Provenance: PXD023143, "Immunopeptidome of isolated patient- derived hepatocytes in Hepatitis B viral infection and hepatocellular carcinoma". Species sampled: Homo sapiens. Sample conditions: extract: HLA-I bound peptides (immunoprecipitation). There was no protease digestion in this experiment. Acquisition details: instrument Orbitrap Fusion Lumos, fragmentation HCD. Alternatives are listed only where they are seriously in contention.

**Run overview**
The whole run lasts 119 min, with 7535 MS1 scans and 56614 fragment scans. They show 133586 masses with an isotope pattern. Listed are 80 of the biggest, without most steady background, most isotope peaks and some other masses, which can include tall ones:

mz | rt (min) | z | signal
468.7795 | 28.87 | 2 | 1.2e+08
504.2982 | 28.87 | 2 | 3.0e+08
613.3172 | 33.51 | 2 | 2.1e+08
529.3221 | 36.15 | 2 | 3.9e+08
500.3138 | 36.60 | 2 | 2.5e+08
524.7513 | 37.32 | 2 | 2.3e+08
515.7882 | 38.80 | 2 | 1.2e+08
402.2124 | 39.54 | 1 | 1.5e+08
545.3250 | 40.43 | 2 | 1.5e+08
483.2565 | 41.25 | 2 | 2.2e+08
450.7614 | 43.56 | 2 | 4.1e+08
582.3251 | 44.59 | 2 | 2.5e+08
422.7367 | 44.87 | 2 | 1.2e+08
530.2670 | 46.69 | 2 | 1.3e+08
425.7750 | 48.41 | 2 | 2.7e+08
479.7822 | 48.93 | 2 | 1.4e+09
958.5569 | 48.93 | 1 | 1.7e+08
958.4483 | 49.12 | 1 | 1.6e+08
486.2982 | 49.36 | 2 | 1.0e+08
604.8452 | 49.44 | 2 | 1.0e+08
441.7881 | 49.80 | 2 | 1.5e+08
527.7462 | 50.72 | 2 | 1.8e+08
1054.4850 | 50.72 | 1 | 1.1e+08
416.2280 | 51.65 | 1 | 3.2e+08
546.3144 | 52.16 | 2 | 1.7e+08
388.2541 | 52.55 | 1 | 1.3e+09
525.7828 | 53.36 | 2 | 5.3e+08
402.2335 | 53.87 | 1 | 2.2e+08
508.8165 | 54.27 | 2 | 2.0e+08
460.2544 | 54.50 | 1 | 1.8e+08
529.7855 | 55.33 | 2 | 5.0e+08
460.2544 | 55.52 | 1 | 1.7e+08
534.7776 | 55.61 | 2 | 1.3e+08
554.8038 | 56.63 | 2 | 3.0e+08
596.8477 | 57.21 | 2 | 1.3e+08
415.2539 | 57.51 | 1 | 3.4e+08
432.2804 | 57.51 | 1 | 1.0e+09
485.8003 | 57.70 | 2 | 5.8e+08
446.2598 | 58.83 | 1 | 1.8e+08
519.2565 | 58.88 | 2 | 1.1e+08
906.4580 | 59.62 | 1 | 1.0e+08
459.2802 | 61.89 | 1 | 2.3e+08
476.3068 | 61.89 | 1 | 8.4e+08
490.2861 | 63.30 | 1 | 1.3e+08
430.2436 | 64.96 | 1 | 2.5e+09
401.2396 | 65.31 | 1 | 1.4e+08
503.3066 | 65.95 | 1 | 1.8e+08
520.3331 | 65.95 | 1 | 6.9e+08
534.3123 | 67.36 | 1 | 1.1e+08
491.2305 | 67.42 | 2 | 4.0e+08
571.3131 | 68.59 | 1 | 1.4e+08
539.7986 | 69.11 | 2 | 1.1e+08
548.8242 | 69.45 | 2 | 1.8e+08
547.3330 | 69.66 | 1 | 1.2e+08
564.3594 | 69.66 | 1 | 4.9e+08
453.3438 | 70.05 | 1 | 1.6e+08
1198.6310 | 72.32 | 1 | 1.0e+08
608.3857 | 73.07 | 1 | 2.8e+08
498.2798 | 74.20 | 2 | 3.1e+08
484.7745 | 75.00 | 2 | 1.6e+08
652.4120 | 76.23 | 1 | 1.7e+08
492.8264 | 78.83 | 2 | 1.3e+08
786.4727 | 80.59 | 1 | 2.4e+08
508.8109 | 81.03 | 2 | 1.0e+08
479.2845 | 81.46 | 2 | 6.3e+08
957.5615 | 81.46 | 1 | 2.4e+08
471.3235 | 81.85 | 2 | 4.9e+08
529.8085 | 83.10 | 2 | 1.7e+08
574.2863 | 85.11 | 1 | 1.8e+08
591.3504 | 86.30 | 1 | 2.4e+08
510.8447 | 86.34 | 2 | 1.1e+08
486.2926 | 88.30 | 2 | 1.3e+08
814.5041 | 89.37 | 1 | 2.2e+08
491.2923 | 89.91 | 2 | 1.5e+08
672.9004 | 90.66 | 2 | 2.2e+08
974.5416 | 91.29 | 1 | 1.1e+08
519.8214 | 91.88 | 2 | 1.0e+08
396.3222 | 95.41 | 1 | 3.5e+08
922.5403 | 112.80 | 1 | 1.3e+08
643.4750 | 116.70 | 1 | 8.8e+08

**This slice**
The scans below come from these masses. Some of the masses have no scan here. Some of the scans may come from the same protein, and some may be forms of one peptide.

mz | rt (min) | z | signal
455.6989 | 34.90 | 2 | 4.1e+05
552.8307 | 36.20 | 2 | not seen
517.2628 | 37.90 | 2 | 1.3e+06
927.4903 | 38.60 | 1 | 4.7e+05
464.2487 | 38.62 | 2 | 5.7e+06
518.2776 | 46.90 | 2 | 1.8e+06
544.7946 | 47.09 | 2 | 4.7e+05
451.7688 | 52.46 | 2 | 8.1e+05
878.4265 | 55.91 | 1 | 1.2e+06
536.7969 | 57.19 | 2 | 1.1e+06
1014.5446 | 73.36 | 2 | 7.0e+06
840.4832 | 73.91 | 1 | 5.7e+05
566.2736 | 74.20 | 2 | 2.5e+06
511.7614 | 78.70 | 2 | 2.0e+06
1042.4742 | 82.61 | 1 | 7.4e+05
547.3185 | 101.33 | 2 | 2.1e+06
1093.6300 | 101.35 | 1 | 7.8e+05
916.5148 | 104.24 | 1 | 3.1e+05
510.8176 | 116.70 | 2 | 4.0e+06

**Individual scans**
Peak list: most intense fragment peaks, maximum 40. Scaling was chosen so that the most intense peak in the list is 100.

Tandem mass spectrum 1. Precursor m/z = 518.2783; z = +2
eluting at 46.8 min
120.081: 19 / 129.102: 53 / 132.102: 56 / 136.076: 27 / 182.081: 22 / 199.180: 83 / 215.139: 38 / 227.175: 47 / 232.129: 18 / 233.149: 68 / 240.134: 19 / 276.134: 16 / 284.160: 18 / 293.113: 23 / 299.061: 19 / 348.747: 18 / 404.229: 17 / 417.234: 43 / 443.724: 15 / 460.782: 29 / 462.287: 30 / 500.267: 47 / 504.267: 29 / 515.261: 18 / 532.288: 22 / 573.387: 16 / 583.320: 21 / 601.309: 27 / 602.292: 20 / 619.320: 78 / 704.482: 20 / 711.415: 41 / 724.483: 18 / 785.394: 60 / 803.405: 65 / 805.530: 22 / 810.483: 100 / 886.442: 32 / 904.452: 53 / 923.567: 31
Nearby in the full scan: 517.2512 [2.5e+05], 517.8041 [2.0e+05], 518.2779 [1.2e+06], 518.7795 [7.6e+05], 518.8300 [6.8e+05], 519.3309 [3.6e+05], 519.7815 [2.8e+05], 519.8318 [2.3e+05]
Ranking:
#1 KQFQSPSTL - firm, 99%
Annotated peaks: 120.081 (imm(F)) | 132.102 (y1) | 215.139 (y2-18) | 233.149 (y2) | 240.134 (b2-17) | 276.134 (int(QF)) | 404.229 (b3) | 417.234 (y4) | 443.724 (b8-18(2+)) | 504.267 (y5) | 515.261 (b4-17) | 532.288 (b4) | 601.309 (b5-18) | 602.292 (b5-17) | 619.320 (b5) | 785.394 (b7-18) | 803.405 (b7) | 886.442 (b8-18) | 904.452 (b8)
Another precursor seems to contribute: ILVKHLTNV [z=2] - 227.175 (b2) | 232.129 (y2) | 583.320 (y5) | 704.482 (b6) | 711.415 (y6) | 805.530 (b7) | 810.483 (y7) | 923.567 (y8)

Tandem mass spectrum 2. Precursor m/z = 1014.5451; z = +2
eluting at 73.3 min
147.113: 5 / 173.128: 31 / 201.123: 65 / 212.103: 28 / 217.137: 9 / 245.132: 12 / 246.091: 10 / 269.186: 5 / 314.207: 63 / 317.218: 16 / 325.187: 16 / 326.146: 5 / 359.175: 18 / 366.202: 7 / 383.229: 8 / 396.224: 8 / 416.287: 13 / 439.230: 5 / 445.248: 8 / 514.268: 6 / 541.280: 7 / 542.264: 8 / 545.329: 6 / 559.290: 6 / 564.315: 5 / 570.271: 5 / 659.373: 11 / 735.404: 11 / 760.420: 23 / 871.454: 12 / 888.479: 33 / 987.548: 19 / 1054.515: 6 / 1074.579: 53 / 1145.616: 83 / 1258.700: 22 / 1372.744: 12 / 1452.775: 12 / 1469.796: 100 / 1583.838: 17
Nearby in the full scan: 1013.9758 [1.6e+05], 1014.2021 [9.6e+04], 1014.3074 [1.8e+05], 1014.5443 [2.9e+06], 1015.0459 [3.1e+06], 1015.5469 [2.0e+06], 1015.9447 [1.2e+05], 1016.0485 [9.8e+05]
Ranking: unidentified

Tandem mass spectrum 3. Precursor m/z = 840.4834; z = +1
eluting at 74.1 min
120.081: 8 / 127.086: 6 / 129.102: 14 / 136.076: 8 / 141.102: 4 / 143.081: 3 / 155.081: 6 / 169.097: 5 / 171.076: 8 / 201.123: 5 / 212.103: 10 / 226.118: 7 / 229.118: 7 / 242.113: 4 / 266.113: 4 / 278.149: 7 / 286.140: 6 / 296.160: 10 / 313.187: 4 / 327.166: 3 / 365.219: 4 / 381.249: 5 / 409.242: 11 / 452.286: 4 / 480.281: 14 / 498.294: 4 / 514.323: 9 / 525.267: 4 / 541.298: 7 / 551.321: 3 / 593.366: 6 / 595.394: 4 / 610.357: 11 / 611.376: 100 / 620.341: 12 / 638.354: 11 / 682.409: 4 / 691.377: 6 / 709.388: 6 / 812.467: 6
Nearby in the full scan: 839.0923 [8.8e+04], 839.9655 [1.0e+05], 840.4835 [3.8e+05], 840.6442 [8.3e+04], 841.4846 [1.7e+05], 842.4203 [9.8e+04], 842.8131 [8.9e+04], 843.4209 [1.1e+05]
Ranking:
#1 GTAPPTLAL - firm, 99%
Annotated peaks: 141.102 (int(AP-28)) | 169.097 (int(AP)) | 278.149 (int(PPT-18)) | 296.160 (int(PPT)) | 327.166 (b4) | 409.242 (int(PPTL)) | 480.281 (int(PPTLA)) | 514.323 (y5) | 525.267 (b6) | 593.366 (y6-18) | 610.357 (a7) | 611.376 (y6) | 620.341 (b7-18) | 638.354 (b7) | 682.409 (y7) | 691.377 (b8-18) | 709.388 (b8)

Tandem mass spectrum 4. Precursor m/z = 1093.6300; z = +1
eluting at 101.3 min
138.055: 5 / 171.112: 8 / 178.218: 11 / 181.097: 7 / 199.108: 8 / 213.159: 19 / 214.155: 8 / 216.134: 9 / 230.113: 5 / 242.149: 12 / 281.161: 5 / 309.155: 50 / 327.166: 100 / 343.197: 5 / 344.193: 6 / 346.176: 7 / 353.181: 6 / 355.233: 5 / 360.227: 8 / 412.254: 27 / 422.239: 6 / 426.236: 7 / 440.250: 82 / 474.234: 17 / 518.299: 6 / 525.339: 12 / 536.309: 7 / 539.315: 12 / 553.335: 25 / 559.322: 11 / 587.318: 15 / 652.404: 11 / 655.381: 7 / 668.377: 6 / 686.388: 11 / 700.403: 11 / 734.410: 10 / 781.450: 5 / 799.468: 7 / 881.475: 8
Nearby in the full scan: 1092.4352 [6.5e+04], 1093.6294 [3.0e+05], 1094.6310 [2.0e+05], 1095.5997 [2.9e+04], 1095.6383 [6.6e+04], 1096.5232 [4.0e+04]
Ranking:
#1 VLFPTQILY - good, 90%
Annotated peaks: 213.159 (b2) | 360.227 (b3) | 518.299 (y4-18) | 536.309 (y4) | 668.377 (b6-18) | 686.388 (b6) | 734.410 (y6) | 781.450 (b7-18) | 799.468 (b7) | 881.475 (y7)

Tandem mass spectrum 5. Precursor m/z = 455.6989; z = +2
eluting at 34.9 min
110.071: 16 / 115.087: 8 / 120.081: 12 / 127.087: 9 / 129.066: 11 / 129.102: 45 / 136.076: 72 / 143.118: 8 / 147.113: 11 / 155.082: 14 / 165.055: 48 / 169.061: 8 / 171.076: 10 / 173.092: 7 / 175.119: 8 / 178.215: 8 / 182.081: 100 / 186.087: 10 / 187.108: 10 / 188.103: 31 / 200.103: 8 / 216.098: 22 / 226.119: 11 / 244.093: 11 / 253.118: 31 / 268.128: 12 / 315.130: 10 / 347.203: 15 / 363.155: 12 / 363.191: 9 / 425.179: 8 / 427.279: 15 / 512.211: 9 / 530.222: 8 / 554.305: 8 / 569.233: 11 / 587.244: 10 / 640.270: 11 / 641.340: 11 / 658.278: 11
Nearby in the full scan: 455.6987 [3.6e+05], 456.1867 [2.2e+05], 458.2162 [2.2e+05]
Ranking:
#1 SQAGADGAAY - firm, 99%
Annotated peaks: 129.066 (int(AG)) | 136.076 (imm(Y)) | 182.081 (y1) | 188.103 (a2) | 200.103 (int(QA)) | 216.098 (b2) | 244.093 (int(GAD)) | 253.118 (y2) | 315.130 (int(AGAD)) | 512.211 (b6-18) | 530.222 (b6) | 569.233 (b7-18) | 587.244 (b7) | 640.270 (b8-18) | 658.278 (b8)

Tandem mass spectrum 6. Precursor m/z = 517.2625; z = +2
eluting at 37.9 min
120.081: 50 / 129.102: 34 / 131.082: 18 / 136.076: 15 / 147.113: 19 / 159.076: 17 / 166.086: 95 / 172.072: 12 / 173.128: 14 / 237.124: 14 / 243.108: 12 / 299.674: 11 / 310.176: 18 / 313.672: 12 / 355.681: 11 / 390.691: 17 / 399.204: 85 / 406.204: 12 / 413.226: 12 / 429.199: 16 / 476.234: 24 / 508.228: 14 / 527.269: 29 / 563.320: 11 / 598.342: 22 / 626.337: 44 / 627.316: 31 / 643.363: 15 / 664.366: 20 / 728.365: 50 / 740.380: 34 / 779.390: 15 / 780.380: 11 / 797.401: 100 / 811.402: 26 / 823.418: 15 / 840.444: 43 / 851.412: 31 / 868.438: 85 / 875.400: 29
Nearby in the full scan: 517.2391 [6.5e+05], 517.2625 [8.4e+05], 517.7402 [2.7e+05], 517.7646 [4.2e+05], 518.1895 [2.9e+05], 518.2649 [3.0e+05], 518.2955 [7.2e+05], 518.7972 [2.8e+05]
Ranking:
#1 RQQNVNGAF - firm, 99%
Annotated peaks: 120.081 (imm(F)) | 166.086 (y1) | 172.072 (int(NG)) | 237.124 (y2) | 243.108 (int(QN)) | 313.672 (b5(2+)) | 390.691 (b7-17(2+)) | 399.204 (b7(2+)) | 413.226 (b3) | 527.269 (b4) | 598.342 (a5) | 626.337 (b5) | 740.380 (b6) | 779.390 (b7-18) | 780.380 (b7-17) | 797.401 (b7) | 840.444 (a8) | 851.412 (b8-17) | 868.438 (b8)

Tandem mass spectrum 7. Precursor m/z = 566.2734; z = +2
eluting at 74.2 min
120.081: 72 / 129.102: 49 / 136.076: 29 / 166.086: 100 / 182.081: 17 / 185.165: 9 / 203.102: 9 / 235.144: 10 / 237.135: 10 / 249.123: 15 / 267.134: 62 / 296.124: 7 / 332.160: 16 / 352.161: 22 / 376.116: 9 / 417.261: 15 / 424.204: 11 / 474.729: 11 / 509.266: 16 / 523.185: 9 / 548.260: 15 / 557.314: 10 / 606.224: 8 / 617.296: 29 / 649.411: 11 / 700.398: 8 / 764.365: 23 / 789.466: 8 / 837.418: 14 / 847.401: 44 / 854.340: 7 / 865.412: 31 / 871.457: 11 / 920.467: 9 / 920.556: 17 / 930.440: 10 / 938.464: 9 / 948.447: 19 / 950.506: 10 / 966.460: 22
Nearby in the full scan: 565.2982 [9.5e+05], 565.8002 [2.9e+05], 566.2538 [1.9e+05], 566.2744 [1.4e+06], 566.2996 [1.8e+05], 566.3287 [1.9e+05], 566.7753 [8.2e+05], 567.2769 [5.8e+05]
Ranking:
#1 KIMEDFTTF - firm, 99%
Annotated peaks: 120.081 (imm(F)) | 166.086 (y1) | 203.102 (int(TT)) | 249.123 (y2-18) | 267.134 (y2) | 376.116 (int(MED)) | 424.204 (b7-18(2+)) | 474.729 (b8-18(2+)) | 523.185 (int(MEDF)) | 617.296 (b5) | 764.365 (b6) | 837.418 (a7) | 847.401 (b7-18) | 865.412 (b7) | 938.464 (a8) | 948.447 (b8-18) | 966.460 (b8)

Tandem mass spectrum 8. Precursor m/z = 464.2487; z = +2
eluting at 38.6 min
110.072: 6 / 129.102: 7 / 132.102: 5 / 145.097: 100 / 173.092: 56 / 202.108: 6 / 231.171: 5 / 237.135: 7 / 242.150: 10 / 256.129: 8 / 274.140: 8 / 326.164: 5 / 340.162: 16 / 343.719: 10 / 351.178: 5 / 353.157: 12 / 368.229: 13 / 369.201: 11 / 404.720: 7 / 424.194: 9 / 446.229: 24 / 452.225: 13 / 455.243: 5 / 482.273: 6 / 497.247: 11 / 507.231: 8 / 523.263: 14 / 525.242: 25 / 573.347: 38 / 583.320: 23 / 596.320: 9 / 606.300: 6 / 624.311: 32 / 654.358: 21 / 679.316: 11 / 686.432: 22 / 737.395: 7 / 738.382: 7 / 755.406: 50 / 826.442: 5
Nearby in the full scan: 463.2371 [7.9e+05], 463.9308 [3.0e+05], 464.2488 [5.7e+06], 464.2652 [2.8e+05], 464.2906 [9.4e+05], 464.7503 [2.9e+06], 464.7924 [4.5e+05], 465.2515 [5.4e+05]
Ranking:
#1 TATATNHVL - firm, 99%
Annotated peaks: 110.072 (imm(H)) | 132.102 (y1) | 145.097 (a2) | 173.092 (b2) | 231.171 (y2) | 237.135 (int(HV)) | 256.129 (b3-18) | 274.140 (b3) | 340.162 (b7-18(2+)) | 351.178 (int(NHV)) | 353.157 (int(TNH)) | 368.229 (y3) | 369.201 (y7-18(2+)) | 404.720 (y8-18(2+)) | 424.194 (int(ATNH)) | 446.229 (b5) | 452.225 (int(TNHV)) | 455.243 (prec-18(2+)) | 482.273 (y4) | 583.320 (y5) | 654.358 (y6) | 679.316 (b7-18) | 737.395 (y7-18) | 738.382 (y7-17) | 755.406 (y7) | 826.442 (y8)

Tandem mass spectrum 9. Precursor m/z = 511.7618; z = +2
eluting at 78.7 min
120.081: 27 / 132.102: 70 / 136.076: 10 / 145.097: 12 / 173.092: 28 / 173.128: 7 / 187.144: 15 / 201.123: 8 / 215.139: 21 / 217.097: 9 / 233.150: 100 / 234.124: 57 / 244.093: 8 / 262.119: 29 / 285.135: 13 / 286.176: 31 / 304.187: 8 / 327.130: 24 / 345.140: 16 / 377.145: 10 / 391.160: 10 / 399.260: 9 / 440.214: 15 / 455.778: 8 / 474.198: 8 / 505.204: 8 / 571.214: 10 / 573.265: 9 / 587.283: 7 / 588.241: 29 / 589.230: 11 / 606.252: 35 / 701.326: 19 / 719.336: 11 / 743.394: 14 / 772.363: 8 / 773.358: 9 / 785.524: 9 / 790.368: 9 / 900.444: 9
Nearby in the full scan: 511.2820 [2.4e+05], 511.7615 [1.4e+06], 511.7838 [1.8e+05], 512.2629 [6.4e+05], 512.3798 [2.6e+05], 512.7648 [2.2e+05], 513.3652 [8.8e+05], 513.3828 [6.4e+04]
Ranking:
#1 FNETINVSV - tentative, 60%
#2 other - tentative, 40%
Annotated peaks: 120.081 (imm(F)) | 234.124 (a2) | 262.119 (b2) | 286.176 (y3-18) | 304.187 (y3) | 327.130 (int(NET-18)) | 345.140 (int(NET)) | 391.160 (b3) | 474.198 (b4-18) | 587.283 (b5-18) | 701.326 (b6-18) | 719.336 (b6) | 743.394 (y7-18)

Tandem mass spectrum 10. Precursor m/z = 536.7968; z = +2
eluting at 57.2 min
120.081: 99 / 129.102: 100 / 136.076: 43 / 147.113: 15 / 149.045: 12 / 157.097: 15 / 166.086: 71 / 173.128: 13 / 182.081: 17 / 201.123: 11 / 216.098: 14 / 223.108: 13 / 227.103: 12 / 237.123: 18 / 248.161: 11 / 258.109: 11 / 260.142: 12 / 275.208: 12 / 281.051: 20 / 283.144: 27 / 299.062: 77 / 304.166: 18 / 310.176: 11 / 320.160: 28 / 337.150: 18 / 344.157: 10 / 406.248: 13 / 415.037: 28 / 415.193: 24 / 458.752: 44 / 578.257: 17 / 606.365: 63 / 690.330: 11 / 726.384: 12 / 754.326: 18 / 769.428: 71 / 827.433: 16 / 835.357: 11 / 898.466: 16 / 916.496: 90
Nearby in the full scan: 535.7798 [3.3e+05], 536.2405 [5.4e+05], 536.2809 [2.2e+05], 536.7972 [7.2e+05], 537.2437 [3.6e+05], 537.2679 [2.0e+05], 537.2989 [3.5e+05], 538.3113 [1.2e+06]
Ranking:
#1 GVFYSIMKK - firm, 99%
Annotated peaks: 120.081 (imm(F)) | 129.102 (a2) | 136.076 (imm(Y)) | 147.113 (y1) | 157.097 (b2) | 173.128 (int(SI-28)) | 201.123 (int(SI)) | 260.142 (int(MK)) | 275.208 (y2) | 304.166 (b3) | 406.248 (y3) | 458.752 (y7(2+)) | 606.365 (y5) | 769.428 (y6) | 916.496 (y7)
Another precursor seems to contribute: SQQAYQEAF [z=2] - 166.086 (y1) | 216.098 (b2) | 237.123 (y2) | 344.157 (b3) | 415.193 (b4) | 578.257 (b5) | 835.357 (b7)

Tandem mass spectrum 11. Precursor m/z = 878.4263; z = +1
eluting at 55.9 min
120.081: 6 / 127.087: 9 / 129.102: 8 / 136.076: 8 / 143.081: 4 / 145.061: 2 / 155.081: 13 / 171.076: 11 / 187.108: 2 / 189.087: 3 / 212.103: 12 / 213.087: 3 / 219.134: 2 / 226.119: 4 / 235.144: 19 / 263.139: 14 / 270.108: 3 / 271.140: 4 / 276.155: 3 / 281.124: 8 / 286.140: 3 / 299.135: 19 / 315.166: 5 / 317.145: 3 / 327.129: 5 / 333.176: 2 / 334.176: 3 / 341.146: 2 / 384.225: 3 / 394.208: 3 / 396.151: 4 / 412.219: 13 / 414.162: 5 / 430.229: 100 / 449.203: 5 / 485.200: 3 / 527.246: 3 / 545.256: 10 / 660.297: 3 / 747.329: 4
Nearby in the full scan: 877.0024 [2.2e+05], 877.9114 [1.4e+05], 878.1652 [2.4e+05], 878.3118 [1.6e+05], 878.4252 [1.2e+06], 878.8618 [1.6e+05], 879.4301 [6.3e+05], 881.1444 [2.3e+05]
Ranking:
#1 YVADPGGSL - firm, 99%
Annotated peaks: 127.087 (int(PG-28)) | 136.076 (imm(Y)) | 145.061 (int(GS)) | 155.081 (int(PG)) | 212.103 (int(PGG)) | 213.087 (int(DP)) | 219.134 (y2) | 235.144 (a2) | 263.139 (b2) | 270.108 (int(DPG)) | 276.155 (y3) | 286.140 (int(VAD)) | 299.135 (int(PGGS)) | 315.166 (y4-18) | 327.129 (int(DPGG)) | 333.176 (y4) | 334.176 (b3) | 341.146 (int(ADPG)) | 412.219 (y5-18) | 430.229 (y5) | 449.203 (b4) | 527.246 (y6-18) | 545.256 (y6) | 660.297 (b7) | 747.329 (b8)

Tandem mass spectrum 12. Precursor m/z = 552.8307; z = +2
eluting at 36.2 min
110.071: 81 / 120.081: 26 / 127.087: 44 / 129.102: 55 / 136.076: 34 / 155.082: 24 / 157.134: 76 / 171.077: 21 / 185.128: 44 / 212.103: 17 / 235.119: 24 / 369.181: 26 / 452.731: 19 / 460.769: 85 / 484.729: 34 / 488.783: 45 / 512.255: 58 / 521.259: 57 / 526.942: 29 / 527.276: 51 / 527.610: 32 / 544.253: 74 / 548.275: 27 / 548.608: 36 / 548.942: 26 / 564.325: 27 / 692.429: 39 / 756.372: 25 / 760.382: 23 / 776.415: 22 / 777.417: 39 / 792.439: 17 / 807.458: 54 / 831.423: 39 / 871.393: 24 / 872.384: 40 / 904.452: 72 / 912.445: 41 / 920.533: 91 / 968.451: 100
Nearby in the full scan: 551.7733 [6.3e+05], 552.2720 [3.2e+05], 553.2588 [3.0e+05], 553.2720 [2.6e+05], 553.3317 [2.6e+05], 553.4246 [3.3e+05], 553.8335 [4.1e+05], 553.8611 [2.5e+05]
Ranking:
#1 AILDKNFRK - good, 90%
Annotated peaks: 120.081 (imm(F)) | 129.102 (y1-18) | 157.134 (a2) | 185.128 (b2) | 460.769 (y7(2+)) | 564.325 (y4) | 920.533 (y7)

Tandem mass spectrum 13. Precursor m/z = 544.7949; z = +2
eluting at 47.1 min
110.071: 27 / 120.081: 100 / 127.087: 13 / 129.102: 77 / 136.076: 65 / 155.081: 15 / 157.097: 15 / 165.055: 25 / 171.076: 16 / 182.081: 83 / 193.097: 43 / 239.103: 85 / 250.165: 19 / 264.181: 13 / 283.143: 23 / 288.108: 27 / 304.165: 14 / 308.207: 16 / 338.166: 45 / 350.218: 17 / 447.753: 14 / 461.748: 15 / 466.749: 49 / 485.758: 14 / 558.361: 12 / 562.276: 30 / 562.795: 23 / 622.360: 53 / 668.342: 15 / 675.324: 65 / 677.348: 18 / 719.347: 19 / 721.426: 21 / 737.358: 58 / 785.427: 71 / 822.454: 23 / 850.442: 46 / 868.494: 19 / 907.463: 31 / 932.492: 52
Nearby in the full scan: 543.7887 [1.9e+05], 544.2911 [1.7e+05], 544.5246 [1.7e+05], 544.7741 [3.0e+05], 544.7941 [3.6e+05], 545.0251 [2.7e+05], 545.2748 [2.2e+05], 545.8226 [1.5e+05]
Compared with scan 10, this peptide measures about 16.00 Da heavier. Recurring here: scan 10's b2 and b3. Moved by the same mass, divided by the ion's charge: that scan's y5 to 622.360, y6 to 785.427, y7 to 932.492, y7(2+) to 466.749.
Ranking:
#1 GVFYSIM[+15.9949]KK - good, 90%
Annotated peaks: 120.081 (imm(F)) | 129.102 (a2) | 136.076 (imm(Y)) | 157.097 (b2) | 304.165 (b3) | 466.749 (y7(2+)) | 558.361 (y5-64) | 622.360 (y5) | 721.426 (y6-64) | 785.427 (y6) | 868.494 (y7-64) | 932.492 (y7)

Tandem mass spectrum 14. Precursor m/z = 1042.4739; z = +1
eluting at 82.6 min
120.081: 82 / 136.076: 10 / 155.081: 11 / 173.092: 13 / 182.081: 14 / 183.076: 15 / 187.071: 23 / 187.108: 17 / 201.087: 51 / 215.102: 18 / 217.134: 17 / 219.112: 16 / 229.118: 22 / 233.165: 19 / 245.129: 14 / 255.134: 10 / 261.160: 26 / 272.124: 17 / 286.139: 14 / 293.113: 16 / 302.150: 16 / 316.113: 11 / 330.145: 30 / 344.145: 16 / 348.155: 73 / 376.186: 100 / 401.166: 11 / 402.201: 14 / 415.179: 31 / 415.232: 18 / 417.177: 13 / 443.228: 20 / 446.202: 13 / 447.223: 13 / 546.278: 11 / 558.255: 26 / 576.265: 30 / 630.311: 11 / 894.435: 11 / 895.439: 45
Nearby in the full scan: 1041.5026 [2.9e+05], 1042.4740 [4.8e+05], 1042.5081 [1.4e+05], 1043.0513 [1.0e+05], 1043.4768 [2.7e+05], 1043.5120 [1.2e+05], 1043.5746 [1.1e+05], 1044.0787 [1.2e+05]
Ranking:
#1 EAFLDVGEY - firm, 99%
Annotated peaks: 120.081 (imm(F)) | 136.076 (imm(Y)) | 173.092 (a2) | 182.081 (y1) | 201.087 (b2) | 272.124 (int(DVG)) | 286.139 (int(VGE)) | 293.113 (y2-18) | 348.155 (b3) | 376.186 (int(FLD)) | 401.166 (int(DVGE)) | 443.228 (b4-18) | 447.223 (int(AFLD)) | 558.255 (b5-18) | 576.265 (b5)

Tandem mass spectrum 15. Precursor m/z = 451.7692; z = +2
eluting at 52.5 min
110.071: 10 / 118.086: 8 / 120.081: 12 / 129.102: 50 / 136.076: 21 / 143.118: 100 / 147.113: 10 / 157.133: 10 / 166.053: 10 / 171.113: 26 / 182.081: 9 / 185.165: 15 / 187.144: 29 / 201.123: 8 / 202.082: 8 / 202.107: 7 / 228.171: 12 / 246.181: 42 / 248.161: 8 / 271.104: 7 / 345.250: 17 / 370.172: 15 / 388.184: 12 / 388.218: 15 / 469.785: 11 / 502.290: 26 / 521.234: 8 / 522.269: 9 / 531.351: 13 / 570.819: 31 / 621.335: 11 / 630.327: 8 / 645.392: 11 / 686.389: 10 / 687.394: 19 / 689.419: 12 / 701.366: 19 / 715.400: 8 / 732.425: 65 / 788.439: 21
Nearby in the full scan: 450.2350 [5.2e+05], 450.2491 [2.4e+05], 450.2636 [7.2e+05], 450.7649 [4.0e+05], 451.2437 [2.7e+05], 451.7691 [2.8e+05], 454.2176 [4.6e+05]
Ranking:
#1 GLSNSVVKV - firm, 99%
Annotated peaks: 118.086 (y1) | 143.118 (a2) | 171.113 (b2) | 228.171 (y2-18) | 246.181 (y2) | 345.250 (y3) | 388.184 (int(SNSV)) | 531.351 (y5) | 645.392 (y6) | 715.400 (y7-17) | 732.425 (y7)

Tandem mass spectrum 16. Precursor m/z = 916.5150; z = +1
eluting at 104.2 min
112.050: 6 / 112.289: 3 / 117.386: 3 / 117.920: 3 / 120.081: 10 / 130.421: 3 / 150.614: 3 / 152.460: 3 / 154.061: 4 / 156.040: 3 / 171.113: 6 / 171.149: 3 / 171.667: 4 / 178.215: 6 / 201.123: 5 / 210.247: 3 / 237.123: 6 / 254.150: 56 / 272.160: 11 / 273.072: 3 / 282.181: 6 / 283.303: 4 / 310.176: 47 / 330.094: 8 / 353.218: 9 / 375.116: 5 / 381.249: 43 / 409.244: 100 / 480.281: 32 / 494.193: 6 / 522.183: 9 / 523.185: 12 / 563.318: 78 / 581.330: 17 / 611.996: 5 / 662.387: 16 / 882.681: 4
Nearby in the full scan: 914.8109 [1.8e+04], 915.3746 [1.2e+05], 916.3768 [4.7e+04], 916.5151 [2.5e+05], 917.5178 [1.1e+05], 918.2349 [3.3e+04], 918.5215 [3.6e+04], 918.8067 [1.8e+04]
Ranking:
#1 [-17.0265]-QVVVATVAF - firm, 99%
Annotated peaks: 120.081 (imm(F)) | 171.113 (int(VA)) | 201.123 (int(TV)) | 237.123 (y2) | 254.150 (int(VAT-18)) | 272.160 (int(VAT)) | 282.181 (a3) | 310.176 (b3) | 381.249 (a4) | 409.244 (b4) | 480.281 (b5) | 563.318 (b6-18) | 581.330 (b6) | 662.387 (b7-18)

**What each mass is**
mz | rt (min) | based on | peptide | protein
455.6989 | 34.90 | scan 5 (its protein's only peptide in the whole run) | SQAGADGAAY | GATA4 (rests on one peptide)
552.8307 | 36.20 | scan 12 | AILDKNFRK | GTF3C3
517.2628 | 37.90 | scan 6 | RQQNVNGAF | LYL1 (or a close relative)
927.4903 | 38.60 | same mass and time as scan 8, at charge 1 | TATATNHVL | RECQL
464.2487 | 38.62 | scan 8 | TATATNHVL | RECQL
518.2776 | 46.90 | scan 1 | KQFQSPSTL | ZBTB38
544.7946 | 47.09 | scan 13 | GVFYSIM[+15.9949]KK | VCPIP1
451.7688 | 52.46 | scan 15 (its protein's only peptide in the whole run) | GLSNSVVKV | MEDAG (rests on one peptide)
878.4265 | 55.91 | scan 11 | YVADPGGSL | ZBTB38
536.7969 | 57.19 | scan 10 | GVFYSIMKK | VCPIP1
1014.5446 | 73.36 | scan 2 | unknown | -
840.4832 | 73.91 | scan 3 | GTAPPTLAL | LYL1
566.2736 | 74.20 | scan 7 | KIMEDFTTF | DDX60
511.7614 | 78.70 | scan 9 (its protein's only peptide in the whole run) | FNETINVSV (uncertain) | CBLIF, if the peptide is right (rests on one peptide)
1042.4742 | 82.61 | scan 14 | EAFLDVGEY | GTF3C3
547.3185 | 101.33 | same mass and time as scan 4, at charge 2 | VLFPTQILY | CERS4
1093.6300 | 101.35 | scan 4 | VLFPTQILY | CERS4
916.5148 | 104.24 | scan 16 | [-17.0265]-QVVVATVAF | RECQL
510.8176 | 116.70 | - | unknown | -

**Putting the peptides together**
- Scans 1 and 11: 2 peptides of Zinc finger and BTB domain-containing protein 38 (ZBTB38, Q8NAP3). These scans cover residues 794-802 and 1017-1025 of its 1195 residues.
- Scans 3 and 6: 2 peptides of Protein lyl-1 (LYL1, P12980). These scans cover residues 94-102 and 162-170 of its 280 residues. 1 of the peptides could also come from a close relative.
- Scans 8 and 16: 2 peptides of ATP-dependent DNA helicase Q1 (RECQL, P46063). These scans cover residues 254-262 and 366-374 of its 649 residues.
- Scans 12 and 14: 2 peptides of General transcription factor 3C polypeptide 3 (GTF3C3, Q9Y5Q9). These scans cover residues 429-437 and 676-684 of its 886 residues.